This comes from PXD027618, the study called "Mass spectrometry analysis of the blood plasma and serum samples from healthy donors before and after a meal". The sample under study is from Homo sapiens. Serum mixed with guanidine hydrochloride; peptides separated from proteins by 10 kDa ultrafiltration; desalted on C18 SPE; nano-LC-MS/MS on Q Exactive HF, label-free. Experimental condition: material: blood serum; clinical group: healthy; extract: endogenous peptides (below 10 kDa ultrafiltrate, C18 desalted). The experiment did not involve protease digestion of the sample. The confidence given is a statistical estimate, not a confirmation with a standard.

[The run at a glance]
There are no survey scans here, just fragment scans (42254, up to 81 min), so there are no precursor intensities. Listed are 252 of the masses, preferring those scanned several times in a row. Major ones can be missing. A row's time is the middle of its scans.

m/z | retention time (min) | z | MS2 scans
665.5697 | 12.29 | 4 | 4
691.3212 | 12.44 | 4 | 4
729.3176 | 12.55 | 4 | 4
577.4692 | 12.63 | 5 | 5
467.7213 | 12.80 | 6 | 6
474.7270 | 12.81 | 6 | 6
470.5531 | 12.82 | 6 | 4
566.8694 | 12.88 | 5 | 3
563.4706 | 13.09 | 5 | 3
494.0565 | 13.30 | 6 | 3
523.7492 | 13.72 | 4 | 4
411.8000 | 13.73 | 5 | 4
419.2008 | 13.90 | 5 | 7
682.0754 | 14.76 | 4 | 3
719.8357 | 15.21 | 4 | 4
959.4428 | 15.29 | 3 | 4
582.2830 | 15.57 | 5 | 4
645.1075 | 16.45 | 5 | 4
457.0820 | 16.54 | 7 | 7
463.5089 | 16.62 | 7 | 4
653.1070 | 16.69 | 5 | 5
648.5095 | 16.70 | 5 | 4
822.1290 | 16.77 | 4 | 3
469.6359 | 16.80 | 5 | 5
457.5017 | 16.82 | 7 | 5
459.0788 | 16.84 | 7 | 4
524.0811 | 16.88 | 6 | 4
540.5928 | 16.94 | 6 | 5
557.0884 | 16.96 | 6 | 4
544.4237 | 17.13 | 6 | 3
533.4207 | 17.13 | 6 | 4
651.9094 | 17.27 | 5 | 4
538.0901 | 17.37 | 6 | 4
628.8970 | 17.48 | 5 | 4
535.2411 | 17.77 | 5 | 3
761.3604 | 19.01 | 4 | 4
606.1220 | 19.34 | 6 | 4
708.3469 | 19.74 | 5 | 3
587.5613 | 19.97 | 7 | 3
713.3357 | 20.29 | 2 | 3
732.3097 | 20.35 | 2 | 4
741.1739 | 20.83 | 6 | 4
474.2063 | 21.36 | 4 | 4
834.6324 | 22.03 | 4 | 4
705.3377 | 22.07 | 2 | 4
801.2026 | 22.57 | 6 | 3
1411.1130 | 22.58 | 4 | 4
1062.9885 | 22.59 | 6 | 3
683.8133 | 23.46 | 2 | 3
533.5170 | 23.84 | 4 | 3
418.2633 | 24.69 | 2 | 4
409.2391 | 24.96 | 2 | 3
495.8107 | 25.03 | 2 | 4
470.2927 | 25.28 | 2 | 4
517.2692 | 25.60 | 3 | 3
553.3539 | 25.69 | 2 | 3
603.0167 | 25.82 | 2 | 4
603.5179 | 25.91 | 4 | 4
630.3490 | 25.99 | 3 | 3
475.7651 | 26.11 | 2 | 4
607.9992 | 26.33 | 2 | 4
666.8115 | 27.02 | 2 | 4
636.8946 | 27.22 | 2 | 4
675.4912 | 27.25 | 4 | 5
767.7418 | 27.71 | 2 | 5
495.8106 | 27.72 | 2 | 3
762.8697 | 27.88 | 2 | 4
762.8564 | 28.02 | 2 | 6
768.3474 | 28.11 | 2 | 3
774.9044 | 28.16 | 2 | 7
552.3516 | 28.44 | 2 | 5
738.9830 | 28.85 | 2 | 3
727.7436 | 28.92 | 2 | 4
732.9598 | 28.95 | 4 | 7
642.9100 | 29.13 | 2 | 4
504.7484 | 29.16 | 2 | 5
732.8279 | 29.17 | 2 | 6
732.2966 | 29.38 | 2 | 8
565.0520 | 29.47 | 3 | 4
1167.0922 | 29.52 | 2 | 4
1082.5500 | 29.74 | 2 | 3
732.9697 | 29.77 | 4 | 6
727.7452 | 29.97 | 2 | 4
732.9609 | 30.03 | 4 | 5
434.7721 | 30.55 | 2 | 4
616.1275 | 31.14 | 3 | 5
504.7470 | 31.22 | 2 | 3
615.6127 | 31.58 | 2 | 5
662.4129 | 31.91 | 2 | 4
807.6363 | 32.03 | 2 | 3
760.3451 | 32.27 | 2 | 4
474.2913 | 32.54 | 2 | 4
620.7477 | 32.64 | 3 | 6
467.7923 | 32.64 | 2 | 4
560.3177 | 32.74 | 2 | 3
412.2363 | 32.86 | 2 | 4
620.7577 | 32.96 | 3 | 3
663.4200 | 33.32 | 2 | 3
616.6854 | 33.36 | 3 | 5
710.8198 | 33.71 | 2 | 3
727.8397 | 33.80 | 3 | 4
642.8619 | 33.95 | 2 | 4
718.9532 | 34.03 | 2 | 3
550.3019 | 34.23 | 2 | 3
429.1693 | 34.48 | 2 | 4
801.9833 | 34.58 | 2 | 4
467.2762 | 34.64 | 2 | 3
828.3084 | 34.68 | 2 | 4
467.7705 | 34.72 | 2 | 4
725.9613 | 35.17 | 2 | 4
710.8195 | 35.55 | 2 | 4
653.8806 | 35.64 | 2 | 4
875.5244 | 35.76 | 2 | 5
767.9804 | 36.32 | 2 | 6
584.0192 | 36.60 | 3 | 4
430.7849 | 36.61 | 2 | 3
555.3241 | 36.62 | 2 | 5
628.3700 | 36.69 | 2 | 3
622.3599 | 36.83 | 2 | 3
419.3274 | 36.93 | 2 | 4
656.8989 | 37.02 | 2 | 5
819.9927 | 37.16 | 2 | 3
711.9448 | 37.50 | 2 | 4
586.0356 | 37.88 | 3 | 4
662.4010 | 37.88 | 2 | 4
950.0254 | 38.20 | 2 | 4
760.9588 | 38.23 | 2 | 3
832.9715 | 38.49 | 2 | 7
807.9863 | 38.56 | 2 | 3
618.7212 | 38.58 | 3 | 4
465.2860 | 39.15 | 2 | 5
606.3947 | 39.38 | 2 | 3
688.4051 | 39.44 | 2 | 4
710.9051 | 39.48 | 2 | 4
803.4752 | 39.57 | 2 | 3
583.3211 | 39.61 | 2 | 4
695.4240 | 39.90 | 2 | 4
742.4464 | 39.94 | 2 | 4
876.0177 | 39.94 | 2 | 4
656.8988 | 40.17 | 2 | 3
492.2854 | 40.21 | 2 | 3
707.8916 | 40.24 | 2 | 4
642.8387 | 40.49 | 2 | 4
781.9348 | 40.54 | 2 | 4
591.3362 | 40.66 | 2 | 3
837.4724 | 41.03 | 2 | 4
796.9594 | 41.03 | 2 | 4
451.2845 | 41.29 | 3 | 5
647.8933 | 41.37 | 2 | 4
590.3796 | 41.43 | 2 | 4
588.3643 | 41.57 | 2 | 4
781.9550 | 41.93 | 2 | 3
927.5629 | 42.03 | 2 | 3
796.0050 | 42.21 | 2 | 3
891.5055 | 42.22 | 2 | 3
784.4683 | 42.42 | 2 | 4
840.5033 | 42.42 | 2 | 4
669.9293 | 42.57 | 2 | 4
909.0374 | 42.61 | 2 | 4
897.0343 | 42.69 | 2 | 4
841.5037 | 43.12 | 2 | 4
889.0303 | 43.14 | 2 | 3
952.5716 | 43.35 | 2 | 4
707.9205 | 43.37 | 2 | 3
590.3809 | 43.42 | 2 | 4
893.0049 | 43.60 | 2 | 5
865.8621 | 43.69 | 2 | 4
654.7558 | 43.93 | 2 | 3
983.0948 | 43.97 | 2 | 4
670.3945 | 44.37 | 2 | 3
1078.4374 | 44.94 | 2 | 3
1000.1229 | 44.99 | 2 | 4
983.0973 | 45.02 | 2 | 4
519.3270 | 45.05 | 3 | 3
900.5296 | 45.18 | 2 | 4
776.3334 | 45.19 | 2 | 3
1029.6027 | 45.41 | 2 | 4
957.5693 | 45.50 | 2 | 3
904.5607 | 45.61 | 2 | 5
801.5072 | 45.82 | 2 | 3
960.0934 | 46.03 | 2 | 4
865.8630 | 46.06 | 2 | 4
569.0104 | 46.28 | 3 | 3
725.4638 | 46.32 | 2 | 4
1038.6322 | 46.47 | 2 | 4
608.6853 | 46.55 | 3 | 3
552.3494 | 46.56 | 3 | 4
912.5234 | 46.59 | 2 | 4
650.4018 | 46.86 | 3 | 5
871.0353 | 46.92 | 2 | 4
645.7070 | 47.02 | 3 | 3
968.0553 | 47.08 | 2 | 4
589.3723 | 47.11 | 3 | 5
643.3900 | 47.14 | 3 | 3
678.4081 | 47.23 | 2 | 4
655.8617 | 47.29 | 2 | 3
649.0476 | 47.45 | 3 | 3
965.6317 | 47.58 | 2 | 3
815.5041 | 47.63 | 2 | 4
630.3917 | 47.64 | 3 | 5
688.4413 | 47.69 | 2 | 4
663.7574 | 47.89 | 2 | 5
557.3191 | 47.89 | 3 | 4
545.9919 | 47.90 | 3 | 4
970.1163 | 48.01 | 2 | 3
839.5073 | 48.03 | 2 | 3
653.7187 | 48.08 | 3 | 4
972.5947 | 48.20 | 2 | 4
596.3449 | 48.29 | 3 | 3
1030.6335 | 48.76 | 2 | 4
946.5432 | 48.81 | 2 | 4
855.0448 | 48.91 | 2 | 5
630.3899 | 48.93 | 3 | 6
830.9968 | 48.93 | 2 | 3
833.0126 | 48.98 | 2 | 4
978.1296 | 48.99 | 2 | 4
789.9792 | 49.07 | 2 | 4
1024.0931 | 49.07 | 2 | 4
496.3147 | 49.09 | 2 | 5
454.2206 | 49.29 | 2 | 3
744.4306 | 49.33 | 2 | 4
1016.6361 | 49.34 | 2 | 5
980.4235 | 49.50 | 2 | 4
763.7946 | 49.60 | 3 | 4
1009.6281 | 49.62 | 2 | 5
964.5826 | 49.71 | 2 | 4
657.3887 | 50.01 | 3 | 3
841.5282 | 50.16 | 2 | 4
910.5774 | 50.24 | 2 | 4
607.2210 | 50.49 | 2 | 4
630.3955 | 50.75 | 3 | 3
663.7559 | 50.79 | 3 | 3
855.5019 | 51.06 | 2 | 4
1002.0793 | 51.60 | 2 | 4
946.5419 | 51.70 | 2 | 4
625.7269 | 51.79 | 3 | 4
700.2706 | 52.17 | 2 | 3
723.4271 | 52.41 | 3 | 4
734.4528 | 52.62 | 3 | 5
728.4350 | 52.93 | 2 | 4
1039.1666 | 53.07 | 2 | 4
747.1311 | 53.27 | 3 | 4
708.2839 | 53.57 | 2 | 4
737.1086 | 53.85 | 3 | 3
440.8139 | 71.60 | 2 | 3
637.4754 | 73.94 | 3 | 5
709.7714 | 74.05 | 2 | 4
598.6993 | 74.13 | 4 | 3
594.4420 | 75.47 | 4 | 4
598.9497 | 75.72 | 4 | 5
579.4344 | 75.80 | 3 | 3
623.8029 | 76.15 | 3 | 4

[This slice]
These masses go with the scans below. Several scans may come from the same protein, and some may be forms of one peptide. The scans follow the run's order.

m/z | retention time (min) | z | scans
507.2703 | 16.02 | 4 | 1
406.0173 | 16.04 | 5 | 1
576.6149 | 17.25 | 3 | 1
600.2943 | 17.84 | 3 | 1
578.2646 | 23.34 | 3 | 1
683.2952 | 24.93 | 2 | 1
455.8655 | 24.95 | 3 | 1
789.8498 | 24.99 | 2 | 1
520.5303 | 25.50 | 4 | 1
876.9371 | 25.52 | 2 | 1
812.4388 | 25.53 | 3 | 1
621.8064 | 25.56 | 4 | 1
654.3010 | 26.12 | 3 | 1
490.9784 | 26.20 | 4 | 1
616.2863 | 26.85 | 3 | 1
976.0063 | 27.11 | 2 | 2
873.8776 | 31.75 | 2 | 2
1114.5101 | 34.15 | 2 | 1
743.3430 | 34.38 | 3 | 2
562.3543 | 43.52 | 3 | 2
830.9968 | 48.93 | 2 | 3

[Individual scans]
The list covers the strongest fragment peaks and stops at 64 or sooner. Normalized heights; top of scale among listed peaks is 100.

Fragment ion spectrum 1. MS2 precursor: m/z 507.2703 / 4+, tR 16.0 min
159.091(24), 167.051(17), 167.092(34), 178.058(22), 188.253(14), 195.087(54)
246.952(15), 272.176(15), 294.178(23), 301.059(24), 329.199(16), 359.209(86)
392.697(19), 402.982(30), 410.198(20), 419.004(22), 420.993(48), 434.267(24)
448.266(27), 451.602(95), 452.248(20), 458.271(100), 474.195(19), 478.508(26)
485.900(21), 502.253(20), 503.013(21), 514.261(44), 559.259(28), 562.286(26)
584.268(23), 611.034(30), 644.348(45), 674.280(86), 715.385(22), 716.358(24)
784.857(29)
Peptide: DSRDAEPRKKQAWVSPR
Probability correct: 90%
From: Junctional sarcoplasmic reticulum protein 1 (JSRP1, Q96MG2)
Peaks accounted for: 458.271 is y4, 451.602 is y11(3+), 359.209 is y3, 674.280 is b6, 644.348 is y5, 159.091 is imm W, 715.385 is y6, 503.013 is precursor-NH3(4+), 474.195 is b4, 272.176 is y2

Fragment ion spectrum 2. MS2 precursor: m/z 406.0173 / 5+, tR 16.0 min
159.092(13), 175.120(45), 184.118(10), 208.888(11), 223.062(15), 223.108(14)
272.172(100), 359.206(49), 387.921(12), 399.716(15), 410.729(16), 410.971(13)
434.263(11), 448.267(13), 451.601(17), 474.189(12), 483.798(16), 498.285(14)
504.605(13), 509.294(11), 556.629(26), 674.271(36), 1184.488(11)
Same neutral mass as scan 1, at another charge and at about the same time. Recurring here: scan 1's b4, b6, y2, y3 and y11(3+).
Peptide: DSRDAEPRKKQAWVSPR
Probability correct: 90%
From: Junctional sarcoplasmic reticulum protein 1 (JSRP1, Q96MG2)
Peaks accounted for: 272.172 is y2, 359.206 is y3, 175.120 is y1, 674.271 is b6, 556.629 is b14(3+), 451.601 is y11(3+), 159.092 is imm W, 474.189 is b4

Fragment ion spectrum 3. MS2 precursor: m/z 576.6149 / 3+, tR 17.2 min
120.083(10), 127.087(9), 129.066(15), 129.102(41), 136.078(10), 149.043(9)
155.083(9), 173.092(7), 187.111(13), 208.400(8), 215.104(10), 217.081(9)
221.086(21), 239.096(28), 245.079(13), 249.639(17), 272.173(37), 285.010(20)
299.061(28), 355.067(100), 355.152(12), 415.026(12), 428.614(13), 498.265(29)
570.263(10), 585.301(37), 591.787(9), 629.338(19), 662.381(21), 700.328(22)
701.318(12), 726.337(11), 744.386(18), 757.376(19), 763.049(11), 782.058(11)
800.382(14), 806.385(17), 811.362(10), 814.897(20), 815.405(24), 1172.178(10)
Peptide: VDTNRASVGQDSPEPR
Probability correct: 90%
From: Plexin domain-containing protein 2 (PLXDC2, Q6UX71)
Peaks accounted for: 272.173 is y2, 585.301 is y5, 498.265 is y4, 815.405 is y15(2+) M+1, 700.328 is y6, 814.897 is y15(2+), 757.376 is y14(2+), 249.639 is y4(2+), 187.111 is a2, 811.362 is y7-NH3, 215.104 is b2

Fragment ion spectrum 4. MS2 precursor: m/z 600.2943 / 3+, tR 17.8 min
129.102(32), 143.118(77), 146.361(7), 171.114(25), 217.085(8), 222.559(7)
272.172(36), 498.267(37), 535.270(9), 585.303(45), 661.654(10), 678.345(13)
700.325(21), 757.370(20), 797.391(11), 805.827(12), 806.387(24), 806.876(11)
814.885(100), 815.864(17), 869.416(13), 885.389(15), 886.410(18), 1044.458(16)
Against scan 3, the neutral mass is about 71.04 Da heavier. Shared peaks include scan 3's y2, y4, y5, y6, y14(2+) and y15(2+).
Peptide: AVDTNRASVGQDSPEPR
Probability correct: 90%
From: Plexin domain-containing protein 2 (PLXDC2, Q6UX71)
Peaks accounted for: 814.885 is y15(2+), 143.118 is a2, 585.303 is y5, 498.267 is y4, 272.172 is y2, 171.114 is b2, 700.325 is y6, 757.370 is y14(2+), 797.391 is b8-H2O

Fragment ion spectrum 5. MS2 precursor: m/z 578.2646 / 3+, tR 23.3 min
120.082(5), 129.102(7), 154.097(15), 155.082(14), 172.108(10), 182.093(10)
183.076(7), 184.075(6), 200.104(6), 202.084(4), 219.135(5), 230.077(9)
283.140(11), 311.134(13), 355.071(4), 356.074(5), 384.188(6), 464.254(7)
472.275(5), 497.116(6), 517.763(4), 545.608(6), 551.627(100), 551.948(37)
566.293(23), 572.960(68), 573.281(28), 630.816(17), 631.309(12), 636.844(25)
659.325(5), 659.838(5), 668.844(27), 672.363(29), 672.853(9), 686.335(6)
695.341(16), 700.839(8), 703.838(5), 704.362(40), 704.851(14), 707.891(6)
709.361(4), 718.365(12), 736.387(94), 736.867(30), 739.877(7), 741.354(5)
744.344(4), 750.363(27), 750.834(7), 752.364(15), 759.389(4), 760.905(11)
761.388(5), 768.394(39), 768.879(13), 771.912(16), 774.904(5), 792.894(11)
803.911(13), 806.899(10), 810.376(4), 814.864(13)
Peptide: NDNEEGFFSARGHRP
Probability correct: 90%
From: Fibrinogen beta chain (FGB, P02675)
Peaks accounted for: 566.293 is y10(2+), 630.816 is y11(2+), 695.341 is y12(2+), 752.364 is y13(2+), 230.077 is b2, 464.254 is y8(2+), 686.335 is y12-H2O(2+), 120.082 is imm F, 202.084 is a2

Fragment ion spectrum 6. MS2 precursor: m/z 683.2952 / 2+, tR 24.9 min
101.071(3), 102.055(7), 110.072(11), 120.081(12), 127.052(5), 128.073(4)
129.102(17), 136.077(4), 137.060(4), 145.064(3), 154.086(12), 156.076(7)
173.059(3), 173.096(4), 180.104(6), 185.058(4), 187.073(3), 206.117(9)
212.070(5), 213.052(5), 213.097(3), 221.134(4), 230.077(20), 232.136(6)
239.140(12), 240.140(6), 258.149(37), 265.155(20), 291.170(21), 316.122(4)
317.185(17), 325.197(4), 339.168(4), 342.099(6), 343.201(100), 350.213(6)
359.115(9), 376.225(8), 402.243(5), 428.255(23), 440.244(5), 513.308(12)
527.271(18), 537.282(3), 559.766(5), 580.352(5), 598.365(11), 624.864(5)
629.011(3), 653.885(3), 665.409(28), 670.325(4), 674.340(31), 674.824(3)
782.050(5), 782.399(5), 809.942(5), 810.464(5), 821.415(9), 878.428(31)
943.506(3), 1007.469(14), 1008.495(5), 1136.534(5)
Peptide: DNEEGFFSARGH
Probability correct: 99%
From: Fibrinogen beta chain (FGB, P02675)
Peaks accounted for: 878.428 is y8, 674.340 is y6, 230.077 is b2, 527.271 is y5, 1007.469 is y9, 120.081 is imm F, 110.072 is imm H, 821.415 is y7, 359.115 is b3, 102.055 is imm E, 156.076 is y1, 342.099 is b3-NH3, 1136.534 is y10, 440.244 is y4, 213.052 is b2-NH3, 212.070 is b2-H2O, 213.097 is y2

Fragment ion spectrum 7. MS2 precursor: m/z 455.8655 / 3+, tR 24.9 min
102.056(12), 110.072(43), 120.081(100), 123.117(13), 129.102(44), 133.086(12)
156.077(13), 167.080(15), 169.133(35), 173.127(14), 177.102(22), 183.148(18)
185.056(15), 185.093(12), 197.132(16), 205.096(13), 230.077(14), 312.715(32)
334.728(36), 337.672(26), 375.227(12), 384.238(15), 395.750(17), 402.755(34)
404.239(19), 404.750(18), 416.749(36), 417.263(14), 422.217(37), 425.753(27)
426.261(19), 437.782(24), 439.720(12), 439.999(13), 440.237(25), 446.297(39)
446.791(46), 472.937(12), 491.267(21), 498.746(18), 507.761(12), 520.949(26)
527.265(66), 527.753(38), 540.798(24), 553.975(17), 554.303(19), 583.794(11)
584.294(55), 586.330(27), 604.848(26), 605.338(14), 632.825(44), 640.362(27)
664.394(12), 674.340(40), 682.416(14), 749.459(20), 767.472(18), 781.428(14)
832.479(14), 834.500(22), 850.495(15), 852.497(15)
The same neutral mass as scan 6, at another charge and at about the same time. The peaks in common include that scan's b2, y1, y4, y5 and y6.
Peptide: DNEEGFFSARGH
Probability correct: 99%
From: Fibrinogen beta chain (FGB, P02675)
Peaks accounted for: 120.081 is imm F, 527.265 is y5, 110.072 is imm H, 674.340 is y6, 337.672 is y6(2+), 440.237 is y4, 230.077 is b2, 156.077 is y1, 102.056 is imm E, 439.720 is y8(2+)

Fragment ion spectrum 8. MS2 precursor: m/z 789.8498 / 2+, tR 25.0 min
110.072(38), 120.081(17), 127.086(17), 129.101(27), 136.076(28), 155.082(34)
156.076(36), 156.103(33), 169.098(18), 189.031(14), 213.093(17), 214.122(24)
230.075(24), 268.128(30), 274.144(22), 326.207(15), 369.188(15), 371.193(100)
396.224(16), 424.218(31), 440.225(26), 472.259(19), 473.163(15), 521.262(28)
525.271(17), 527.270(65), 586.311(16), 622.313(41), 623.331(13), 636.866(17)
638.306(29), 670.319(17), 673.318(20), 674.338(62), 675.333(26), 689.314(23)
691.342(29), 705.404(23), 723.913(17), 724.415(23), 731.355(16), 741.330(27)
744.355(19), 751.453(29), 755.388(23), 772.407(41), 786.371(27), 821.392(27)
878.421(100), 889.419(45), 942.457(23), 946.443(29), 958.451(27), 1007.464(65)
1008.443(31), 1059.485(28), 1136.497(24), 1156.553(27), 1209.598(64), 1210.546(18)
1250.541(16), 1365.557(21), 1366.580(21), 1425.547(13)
Against scan 6, the neutral mass is about 213.11 Da heavier. Shared peaks include scan 6's y1, y2, y5, y6, y8 and y9.
Peptide: VNDNEEGFFSARGH
Probability correct: 99%
From: Fibrinogen beta chain (FGB, P02675)
Peaks accounted for: 878.421 is y8, 1007.464 is y9, 527.270 is y5, 674.338 is y6, 110.072 is imm H, 156.076 is y1, 821.392 is y7, 440.225 is y4, 214.122 is b2, 1136.497 is y10, 1366.580 is b12, 1365.557 is y12, 213.093 is y2, 120.081 is imm F, 1250.541 is y11, 473.163 is internal NDNE

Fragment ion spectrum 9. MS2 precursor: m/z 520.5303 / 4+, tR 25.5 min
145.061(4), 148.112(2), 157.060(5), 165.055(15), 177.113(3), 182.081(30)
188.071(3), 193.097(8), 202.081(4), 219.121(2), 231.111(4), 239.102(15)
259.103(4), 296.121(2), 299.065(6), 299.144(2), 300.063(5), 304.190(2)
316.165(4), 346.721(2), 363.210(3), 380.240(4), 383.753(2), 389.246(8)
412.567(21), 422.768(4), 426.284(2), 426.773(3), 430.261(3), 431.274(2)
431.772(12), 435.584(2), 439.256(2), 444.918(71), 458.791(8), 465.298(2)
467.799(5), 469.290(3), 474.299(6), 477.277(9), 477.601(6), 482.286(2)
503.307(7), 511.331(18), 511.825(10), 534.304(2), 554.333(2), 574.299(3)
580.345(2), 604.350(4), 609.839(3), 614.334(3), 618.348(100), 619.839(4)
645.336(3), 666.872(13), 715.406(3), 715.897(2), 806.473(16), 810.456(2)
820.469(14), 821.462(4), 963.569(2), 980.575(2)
Peptide: KREEAPSLRPAPPPISGGGY
Probability correct: 90%
From: Fibrinogen beta chain (FGB, P02675)
Peaks accounted for: 618.348 is b11(2+), 444.918 is b12(3+), 182.081 is y1, 412.567 is b11(3+), 239.102 is y2, 820.469 is b15(2+), 666.872 is b12(2+), 477.277 is b13(3+), 145.061 is internal SG, 202.081 is internal SGG, 259.103 is internal SGGG, 715.406 is b13(2+), 614.334 is b5, 609.839 is b11-NH3(2+), 534.304 is b9(2+), 296.121 is y3

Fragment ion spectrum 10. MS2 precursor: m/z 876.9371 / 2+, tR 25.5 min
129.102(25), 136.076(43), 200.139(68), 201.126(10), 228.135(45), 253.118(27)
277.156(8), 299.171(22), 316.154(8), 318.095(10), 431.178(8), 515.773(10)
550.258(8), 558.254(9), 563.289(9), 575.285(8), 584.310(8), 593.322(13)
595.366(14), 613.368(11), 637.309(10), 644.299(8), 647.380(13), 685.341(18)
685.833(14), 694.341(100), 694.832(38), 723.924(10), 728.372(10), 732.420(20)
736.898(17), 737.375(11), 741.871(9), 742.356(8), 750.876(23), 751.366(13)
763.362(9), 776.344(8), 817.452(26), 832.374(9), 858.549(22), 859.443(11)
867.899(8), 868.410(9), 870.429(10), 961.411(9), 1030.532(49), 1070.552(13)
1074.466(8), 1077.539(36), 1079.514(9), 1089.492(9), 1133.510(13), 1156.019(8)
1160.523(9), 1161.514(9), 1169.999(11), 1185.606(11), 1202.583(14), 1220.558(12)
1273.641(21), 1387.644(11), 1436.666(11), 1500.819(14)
Peptide: NLAKGKEESLDSDLYA
Probability correct: 90%
From: Platelet basic protein (PPBP, P02775)
Peaks accounted for: 694.341 is b13(2+), 200.139 is a2, 228.135 is b2, 136.076 is imm Y, 253.118 is y2, 750.876 is b14(2+), 299.171 is b3, 685.341 is b13-H2O(2+), 685.833 is b13-NH3(2+), 595.366 is b6-NH3, 1185.606 is b11, 1387.644 is b13, 1436.666 is y13-H2O, 318.095 is internal DSD, 868.410 is precursor-NH3(2+), 741.871 is b14-H2O(2+), 763.362 is y14(2+), 431.178 is internal LDSD, 584.310 is b11-H2O(2+), 277.156 is internal LY, 742.356 is b14-NH3(2+), 550.258 is y5-H2O

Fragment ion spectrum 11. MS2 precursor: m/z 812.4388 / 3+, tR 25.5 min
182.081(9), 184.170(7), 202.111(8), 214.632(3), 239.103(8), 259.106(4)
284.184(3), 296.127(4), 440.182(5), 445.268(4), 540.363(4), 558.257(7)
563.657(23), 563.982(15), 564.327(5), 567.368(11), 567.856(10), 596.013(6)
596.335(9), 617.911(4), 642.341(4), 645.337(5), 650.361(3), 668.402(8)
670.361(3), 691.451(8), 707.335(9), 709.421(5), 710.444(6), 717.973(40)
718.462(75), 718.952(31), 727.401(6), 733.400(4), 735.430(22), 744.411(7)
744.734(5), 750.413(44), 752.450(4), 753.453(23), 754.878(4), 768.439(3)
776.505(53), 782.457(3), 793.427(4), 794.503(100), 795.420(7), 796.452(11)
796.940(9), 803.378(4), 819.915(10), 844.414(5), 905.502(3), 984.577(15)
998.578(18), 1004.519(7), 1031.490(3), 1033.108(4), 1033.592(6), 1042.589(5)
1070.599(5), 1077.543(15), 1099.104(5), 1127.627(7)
Compared with scan 9, this peptide measures about 356.20 Da heavier. The peaks in common include scan 9's y1, y2 and y3. Shifted by that mass, divided by the ion's charge: that scan's b11(2+) to 796.452 (b14(2+) here), b15(2+) to 998.578 (b18(2+) here).
Peptide: LDKKREEAPSLRPAPPPISGGGY
Probability correct: 90%
From: Fibrinogen beta chain (FGB, P02675)
Peaks accounted for: 998.578 is b18(2+), 796.452 is b14(2+), 182.081 is y1, 239.103 is y2, 1127.627 is b22(2+), 1033.592 is b19-NH3(2+), 844.414 is y9, 1099.104 is b21(2+), 440.182 is y5, 1070.599 is b20(2+), 296.127 is y3, 752.450 is b6-H2O, 733.400 is y15(2+)

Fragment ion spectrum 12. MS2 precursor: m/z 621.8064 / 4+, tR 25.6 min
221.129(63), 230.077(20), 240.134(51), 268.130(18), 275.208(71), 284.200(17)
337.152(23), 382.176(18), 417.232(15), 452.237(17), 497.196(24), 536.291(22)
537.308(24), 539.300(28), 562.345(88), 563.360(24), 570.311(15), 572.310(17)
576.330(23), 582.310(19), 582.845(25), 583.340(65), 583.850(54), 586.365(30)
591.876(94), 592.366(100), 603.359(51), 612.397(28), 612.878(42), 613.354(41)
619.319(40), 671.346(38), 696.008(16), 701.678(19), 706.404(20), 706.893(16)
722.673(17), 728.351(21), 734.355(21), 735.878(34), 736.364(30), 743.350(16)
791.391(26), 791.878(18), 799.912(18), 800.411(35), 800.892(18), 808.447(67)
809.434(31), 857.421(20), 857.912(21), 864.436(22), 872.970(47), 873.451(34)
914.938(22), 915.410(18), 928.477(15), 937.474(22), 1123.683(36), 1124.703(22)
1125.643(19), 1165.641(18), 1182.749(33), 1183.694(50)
Peptide: [Gln->pyro-Glu]-QGVNDNEEGFFSARGHRPLDKK
Probability correct: 90%
From: Fibrinogen beta chain (FGB, P02675)
Peaks accounted for: 275.208 is y2, 808.447 is y14(2+), 583.340 is y5-NH3, 240.134 is a3, 872.970 is y15(2+), 539.300 is y14(3+), 497.196 is b5, 937.474 is y16(2+), 864.436 is y15-NH3(2+), 706.404 is y12(2+), 582.310 is y15(3+), 701.678 is y18(3+), 382.176 is b4, 268.130 is b3, 928.477 is y16-H2O(2+)

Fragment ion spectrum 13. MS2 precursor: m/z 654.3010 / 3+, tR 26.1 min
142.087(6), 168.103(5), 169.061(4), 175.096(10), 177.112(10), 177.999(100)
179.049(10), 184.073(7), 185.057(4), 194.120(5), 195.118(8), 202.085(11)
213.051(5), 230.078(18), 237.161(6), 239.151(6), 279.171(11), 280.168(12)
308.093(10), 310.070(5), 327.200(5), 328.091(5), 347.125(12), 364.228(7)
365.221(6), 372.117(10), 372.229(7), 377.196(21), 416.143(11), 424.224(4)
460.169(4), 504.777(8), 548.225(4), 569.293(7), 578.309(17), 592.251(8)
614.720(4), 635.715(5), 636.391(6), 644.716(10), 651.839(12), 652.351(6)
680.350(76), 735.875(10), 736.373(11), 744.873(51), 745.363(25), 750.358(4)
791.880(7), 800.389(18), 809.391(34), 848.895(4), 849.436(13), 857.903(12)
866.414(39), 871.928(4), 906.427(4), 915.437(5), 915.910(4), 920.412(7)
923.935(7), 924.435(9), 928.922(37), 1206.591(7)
Compared with scan 5, the neutral mass is about 228.11 Da heavier. The peaks in common include scan 5's b2. Shifted by that mass, divided by the ion's charge: that scan's y8(2+) to 578.309 (y10(2+) here), y10(2+) to 680.350 (y12(2+) here), y11(2+) to 744.873 (y13(2+) here), y12(2+) to 809.391 (y14(2+) here), y13(2+) to 866.414 (y15(2+) here).
Peptide: NDNEEGFFSARGHRPLD
Probability correct: 99%
From: Fibrinogen beta chain (FGB, P02675)
Peaks accounted for: 680.350 is y12(2+), 744.873 is y13(2+), 866.414 is y15(2+), 809.391 is y14(2+), 800.389 is y14-H2O(2+), 230.078 is b2, 578.309 is y10(2+), 857.903 is b15(2+), 651.839 is y11(2+), 736.373 is y13-H2O(2+) M+1, 202.085 is a2, 735.875 is y13-H2O(2+), 924.435 is y16(2+) M+1, 504.777 is y9(2+), 923.935 is y16(2+), 569.293 is y10-H2O(2+), 213.051 is b2-NH3, 848.895 is b15-H2O(2+)

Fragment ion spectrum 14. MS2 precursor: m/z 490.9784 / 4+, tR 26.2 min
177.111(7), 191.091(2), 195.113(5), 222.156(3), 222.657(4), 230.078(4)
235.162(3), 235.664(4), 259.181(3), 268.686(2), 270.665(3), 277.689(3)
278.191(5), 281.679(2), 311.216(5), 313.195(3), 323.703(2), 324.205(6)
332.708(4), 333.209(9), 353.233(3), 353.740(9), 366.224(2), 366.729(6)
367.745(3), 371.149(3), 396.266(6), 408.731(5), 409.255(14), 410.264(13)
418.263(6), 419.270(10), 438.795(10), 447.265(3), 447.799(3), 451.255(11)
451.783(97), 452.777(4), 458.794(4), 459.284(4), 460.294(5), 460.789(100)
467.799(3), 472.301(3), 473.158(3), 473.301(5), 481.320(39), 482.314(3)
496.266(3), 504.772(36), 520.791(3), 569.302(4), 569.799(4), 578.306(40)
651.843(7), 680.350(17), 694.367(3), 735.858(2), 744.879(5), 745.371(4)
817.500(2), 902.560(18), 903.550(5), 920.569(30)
The same neutral mass as scan 13, at another charge and at about the same time. Shared peaks include scan 13's b2, y9(2+), y10(2+), y11(2+), y12(2+) and y13(2+).
Peptide: NDNEEGFFSARGHRPLD
Probability correct: 90%
From: Fibrinogen beta chain (FGB, P02675)
Peaks accounted for: 578.306 is y10(2+), 504.772 is y9(2+), 680.350 is y12(2+), 651.843 is y11(2+), 744.879 is y13(2+), 230.078 is b2, 569.799 is y10-NH3(2+), 569.302 is y10-H2O(2+), 473.158 is b4, 694.367 is y6, 735.858 is y13-H2O(2+)

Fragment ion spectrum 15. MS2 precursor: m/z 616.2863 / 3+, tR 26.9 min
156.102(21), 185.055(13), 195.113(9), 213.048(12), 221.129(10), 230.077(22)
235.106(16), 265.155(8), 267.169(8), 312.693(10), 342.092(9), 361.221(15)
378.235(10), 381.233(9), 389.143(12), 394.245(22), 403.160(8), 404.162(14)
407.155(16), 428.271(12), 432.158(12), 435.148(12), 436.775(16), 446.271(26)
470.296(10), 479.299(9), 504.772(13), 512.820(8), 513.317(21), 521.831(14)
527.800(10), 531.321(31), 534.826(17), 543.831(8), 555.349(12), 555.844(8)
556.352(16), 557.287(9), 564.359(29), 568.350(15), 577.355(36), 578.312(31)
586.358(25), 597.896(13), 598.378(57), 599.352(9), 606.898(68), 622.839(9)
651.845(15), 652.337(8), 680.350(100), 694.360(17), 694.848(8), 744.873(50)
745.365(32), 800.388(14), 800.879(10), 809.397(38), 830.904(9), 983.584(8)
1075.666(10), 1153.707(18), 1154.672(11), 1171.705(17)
Relative to scan 13, this peptide measures about 114.04 Da lighter. Shared peaks include that scan's y9(2+), y10(2+), y11(2+), y12(2+), y13(2+) and y14(2+). Moved by the same mass, divided by the ion's charge: that scan's b15(2+) to 800.879 (b14(2+) here).
Peptide: DNEEGFFSARGHRPLD
Probability correct: 99%
From: Fibrinogen beta chain (FGB, P02675)
Peaks accounted for: 680.350 is y12(2+), 744.873 is y13(2+), 809.397 is y14(2+), 578.312 is y10(2+), 230.077 is b2, 694.360 is y6, 651.845 is y11(2+), 800.388 is y14-H2O(2+), 504.772 is y9(2+), 213.048 is b2-NH3, 800.879 is b14(2+), 342.092 is b3-NH3

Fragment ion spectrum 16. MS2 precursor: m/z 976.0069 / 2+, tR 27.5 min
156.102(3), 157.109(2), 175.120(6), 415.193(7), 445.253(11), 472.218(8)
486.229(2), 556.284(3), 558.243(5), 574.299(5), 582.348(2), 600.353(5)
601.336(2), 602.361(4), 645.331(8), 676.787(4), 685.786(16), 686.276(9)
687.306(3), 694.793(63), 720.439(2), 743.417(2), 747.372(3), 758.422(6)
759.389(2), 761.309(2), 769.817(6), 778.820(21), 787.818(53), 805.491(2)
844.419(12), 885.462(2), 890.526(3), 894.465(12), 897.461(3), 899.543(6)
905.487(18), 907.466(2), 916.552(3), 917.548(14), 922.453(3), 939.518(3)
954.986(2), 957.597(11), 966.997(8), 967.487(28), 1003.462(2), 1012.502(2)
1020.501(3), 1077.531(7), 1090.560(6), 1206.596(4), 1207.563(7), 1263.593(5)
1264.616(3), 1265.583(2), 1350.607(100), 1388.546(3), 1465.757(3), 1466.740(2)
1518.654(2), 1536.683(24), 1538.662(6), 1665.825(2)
Peptide: REEAPSLRPAPPPISGGGY
Probability correct: 90%
From: Fibrinogen beta chain (FGB, P02675)
Peaks accounted for: 967.487 is precursor-NH3(2+), 844.419 is y9, 966.997 is precursor-H2O(2+), 415.193 is b3, 1090.560 is b10-NH3, 747.372 is y8, 939.518 is b8, 1465.757 is y15, 897.461 is y10-H2O, 1012.502 is y11, 885.462 is b18(2+), 486.229 is b4

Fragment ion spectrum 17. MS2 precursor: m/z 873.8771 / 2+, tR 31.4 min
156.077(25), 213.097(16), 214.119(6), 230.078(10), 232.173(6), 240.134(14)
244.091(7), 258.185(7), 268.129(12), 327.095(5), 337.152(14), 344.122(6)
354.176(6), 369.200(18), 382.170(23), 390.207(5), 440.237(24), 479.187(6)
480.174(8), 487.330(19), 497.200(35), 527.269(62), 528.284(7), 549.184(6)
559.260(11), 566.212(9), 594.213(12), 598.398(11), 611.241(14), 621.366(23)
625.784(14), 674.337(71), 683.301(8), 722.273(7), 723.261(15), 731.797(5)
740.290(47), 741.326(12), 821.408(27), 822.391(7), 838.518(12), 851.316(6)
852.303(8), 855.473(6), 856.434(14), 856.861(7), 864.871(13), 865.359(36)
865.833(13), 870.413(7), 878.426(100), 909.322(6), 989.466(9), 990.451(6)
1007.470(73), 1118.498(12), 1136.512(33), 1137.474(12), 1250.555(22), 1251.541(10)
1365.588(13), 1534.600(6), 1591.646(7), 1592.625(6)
Compared with scan 12, the neutral mass is about 737.46 Da lighter. Recurring here: that scan's b3, b4 and b5.
Peptide: [Gln->pyro-Glu]-QGVNDNEEGFFSARGH
Probability correct: 99%
From: Fibrinogen beta chain (FGB, P02675)
Peaks accounted for: 878.426 is y8, 1007.470 is y9, 674.337 is y6, 527.269 is y5, 740.290 is b7, 865.359 is precursor-NH3(2+), 497.200 is b5, 1136.512 is y10, 821.408 is y7, 156.077 is y1, 440.237 is y4, 382.170 is b4, 1250.555 is y11, 369.200 is y3, 213.097 is y2, 723.261 is b7-NH3, 611.241 is b6, 240.134 is a3, 625.784 is y11(2+), 1365.588 is y12, 864.871 is precursor-H2O(2+), 594.213 is b6-NH3, 268.129 is b3, 1118.498 is y10-H2O, 230.078 is internal ND, 989.466 is y9-H2O, 683.301 is y12(2+), 852.303 is b8-NH3, 480.174 is b5-NH3, 722.273 is b7-H2O, 244.091 is internal NE, 909.322 is b9-NH3, 990.451 is y9-NH3, 851.316 is b8-H2O, 344.122 is internal NDN, 214.119 is internal VN, 479.187 is b5-H2O, 354.176 is a4, 731.797 is y13-NH3(2+)

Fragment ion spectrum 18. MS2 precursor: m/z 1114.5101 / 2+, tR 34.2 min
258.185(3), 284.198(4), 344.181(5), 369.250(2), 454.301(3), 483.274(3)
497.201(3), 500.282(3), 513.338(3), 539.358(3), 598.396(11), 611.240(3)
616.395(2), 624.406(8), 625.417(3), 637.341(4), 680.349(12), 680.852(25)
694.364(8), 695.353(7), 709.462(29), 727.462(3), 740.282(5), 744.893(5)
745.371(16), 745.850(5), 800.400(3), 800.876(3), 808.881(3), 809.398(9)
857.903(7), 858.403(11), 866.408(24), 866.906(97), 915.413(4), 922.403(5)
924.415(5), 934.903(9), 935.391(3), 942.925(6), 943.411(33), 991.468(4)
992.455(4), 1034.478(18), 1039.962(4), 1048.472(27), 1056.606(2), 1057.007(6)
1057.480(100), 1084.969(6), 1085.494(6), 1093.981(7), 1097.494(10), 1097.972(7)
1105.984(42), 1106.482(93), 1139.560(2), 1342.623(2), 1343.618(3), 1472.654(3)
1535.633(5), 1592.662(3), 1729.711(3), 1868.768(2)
Against scan 17, this peptide measures about 481.27 Da heavier. Recurring here: scan 17's b5, b6 and b7. Shifted by that mass, divided by the ion's charge: scan 17's y1 to 637.341 (y5 here), y2 to 694.364 (y6 here), y11(2+) to 866.408 (y15(2+) here).
Peptide: [Gln->pyro-Glu]-QGVNDNEEGFFSARGHRPLD
Probability correct: 90%
From: Fibrinogen beta chain (FGB, P02675)
Peaks accounted for: 1106.482 is precursor-NH3(2+) M+1, 1105.984 is precursor-NH3(2+), 866.408 is y15(2+), 680.349 is y12(2+), 858.403 is y15-NH3(2+) M+1, 809.398 is y14(2+), 694.364 is y6, 857.903 is y15-NH3(2+), 942.925 is b17(2+), 740.282 is b7, 344.181 is y3, 637.341 is y5, 915.413 is y16-NH3(2+), 500.282 is y4, 497.201 is b5, 800.876 is y14-NH3(2+), 800.400 is y14-H2O(2+), 611.240 is b6

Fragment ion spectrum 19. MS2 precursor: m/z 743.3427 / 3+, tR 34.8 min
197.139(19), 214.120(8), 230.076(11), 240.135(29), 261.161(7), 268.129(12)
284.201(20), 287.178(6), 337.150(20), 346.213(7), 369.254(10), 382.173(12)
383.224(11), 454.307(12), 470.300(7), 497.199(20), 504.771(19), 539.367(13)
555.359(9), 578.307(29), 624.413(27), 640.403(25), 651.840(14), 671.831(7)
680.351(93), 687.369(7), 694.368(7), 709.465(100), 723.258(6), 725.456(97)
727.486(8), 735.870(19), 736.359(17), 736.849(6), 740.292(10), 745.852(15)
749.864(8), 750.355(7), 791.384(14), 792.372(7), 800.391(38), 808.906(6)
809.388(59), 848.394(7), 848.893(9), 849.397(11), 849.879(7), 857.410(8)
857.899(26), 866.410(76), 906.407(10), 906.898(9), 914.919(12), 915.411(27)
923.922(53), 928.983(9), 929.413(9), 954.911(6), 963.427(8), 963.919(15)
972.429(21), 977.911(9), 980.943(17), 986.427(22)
Same neutral mass as scan 18, in a different charge state. Shared peaks include that scan's b5, b7, y6, y12(2+), y14(2+) and y15(2+).
Peptide: [Gln->pyro-Glu]-QGVNDNEEGFFSARGHRPLD
Probability correct: 99%
From: Fibrinogen beta chain (FGB, P02675)
Peaks accounted for: 680.351 is y12(2+), 866.410 is y15(2+), 809.388 is y14(2+), 923.922 is y16(2+), 800.391 is y14-H2O(2+), 578.307 is y10(2+), 240.135 is a3, 915.411 is y16-NH3(2+), 857.899 is y15-NH3(2+), 972.429 is y17-NH3(2+), 497.199 is b5, 504.771 is y9(2+), 735.870 is y13-H2O(2+), 736.359 is y13-NH3(2+), 980.943 is y17(2+), 651.840 is y11(2+), 268.129 is b3, 914.919 is y16-H2O(2+), 382.173 is b4, 230.076 is internal ND, 740.292 is b7, 857.410 is y15-H2O(2+), 214.120 is internal VN, 694.368 is y6, 671.831 is y12-NH3(2+), 723.258 is b7-NH3

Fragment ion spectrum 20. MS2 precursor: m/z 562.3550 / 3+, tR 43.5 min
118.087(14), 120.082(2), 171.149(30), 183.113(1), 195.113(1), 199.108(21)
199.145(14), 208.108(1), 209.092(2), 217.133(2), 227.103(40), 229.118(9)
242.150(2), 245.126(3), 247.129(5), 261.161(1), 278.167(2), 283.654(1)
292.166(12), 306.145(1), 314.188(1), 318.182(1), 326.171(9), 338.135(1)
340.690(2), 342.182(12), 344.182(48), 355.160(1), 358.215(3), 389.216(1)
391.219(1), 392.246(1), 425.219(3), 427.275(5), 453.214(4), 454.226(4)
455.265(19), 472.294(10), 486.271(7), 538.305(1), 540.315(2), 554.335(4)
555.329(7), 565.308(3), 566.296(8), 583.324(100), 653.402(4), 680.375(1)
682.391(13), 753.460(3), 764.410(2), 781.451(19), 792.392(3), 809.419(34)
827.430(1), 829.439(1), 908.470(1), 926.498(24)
Peptide: PPPPPPPPPARLLLLL
Probability correct: 90%
From: Gamma-aminobutyric acid type B receptor subunit 2 (GABBR2, O75899)
Peaks accounted for: 583.324 is b6, 292.166 is b3, 555.329 is a6, 486.271 is b5, 565.308 is b6-H2O, 680.375 is b7, 389.216 is b4, 195.113 is b2

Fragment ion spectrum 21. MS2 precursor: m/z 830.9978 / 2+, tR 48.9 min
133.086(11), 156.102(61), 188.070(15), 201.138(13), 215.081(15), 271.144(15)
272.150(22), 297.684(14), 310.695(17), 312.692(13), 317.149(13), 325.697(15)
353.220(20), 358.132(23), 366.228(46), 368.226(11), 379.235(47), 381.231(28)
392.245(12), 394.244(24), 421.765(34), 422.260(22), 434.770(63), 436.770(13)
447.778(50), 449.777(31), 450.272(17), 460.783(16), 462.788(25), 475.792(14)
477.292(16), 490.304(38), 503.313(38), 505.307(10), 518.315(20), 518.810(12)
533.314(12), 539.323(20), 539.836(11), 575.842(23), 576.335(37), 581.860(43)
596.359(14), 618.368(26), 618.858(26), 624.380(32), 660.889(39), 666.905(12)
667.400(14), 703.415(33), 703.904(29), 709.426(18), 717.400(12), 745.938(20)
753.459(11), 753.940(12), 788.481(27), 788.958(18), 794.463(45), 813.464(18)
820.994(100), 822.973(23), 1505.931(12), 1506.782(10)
Peptide: no confident match

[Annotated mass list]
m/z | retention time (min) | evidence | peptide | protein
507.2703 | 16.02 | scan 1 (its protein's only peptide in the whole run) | DSRDAEPRKKQAWVSPR | JSRP1 (rests on one peptide)
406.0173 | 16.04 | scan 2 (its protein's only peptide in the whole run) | DSRDAEPRKKQAWVSPR | JSRP1 (rests on one peptide)
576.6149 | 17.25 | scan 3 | VDTNRASVGQDSPEPR | PLXDC2
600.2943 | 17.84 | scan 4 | AVDTNRASVGQDSPEPR | PLXDC2
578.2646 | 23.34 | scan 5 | NDNEEGFFSARGHRP | FGB
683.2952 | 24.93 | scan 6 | DNEEGFFSARGH | FGB
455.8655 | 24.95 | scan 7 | DNEEGFFSARGH | FGB
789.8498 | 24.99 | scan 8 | VNDNEEGFFSARGH | FGB
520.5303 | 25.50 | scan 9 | KREEAPSLRPAPPPISGGGY | FGB
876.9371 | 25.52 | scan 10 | NLAKGKEESLDSDLYA | PPBP
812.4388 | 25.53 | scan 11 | LDKKREEAPSLRPAPPPISGGGY | FGB
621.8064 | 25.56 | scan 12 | [Gln->pyro-Glu]-QGVNDNEEGFFSARGHRPLDKK | FGB
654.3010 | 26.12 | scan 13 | NDNEEGFFSARGHRPLD | FGB
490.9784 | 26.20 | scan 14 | NDNEEGFFSARGHRPLD | FGB
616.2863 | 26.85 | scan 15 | DNEEGFFSARGHRPLD | FGB
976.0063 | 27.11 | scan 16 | REEAPSLRPAPPPISGGGY | FGB
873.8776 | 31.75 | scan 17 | [Gln->pyro-Glu]-QGVNDNEEGFFSARGH | FGB
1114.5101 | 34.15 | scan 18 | [Gln->pyro-Glu]-QGVNDNEEGFFSARGHRPLD | FGB
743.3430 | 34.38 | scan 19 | [Gln->pyro-Glu]-QGVNDNEEGFFSARGHRPLD | FGB
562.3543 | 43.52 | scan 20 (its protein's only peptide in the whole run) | PPPPPPPPPARLLLLL | GABBR2 (rests on one peptide)
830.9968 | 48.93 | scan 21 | unlabelled | -

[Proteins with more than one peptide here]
- Scans 3 and 4: 2 peptides of Plexin domain-containing protein 2 (PLXDC2, Q6UX71). These scans cover residues 74-90 of its 529 residues.
- Scans 5, 6, 7, 8, 9, 11, 12, 13, 14, 15, 16, 17, 18 and 19: 11 peptides of Fibrinogen beta chain (FGB, P02675). These scans cover residues 31-71 of its 491 residues.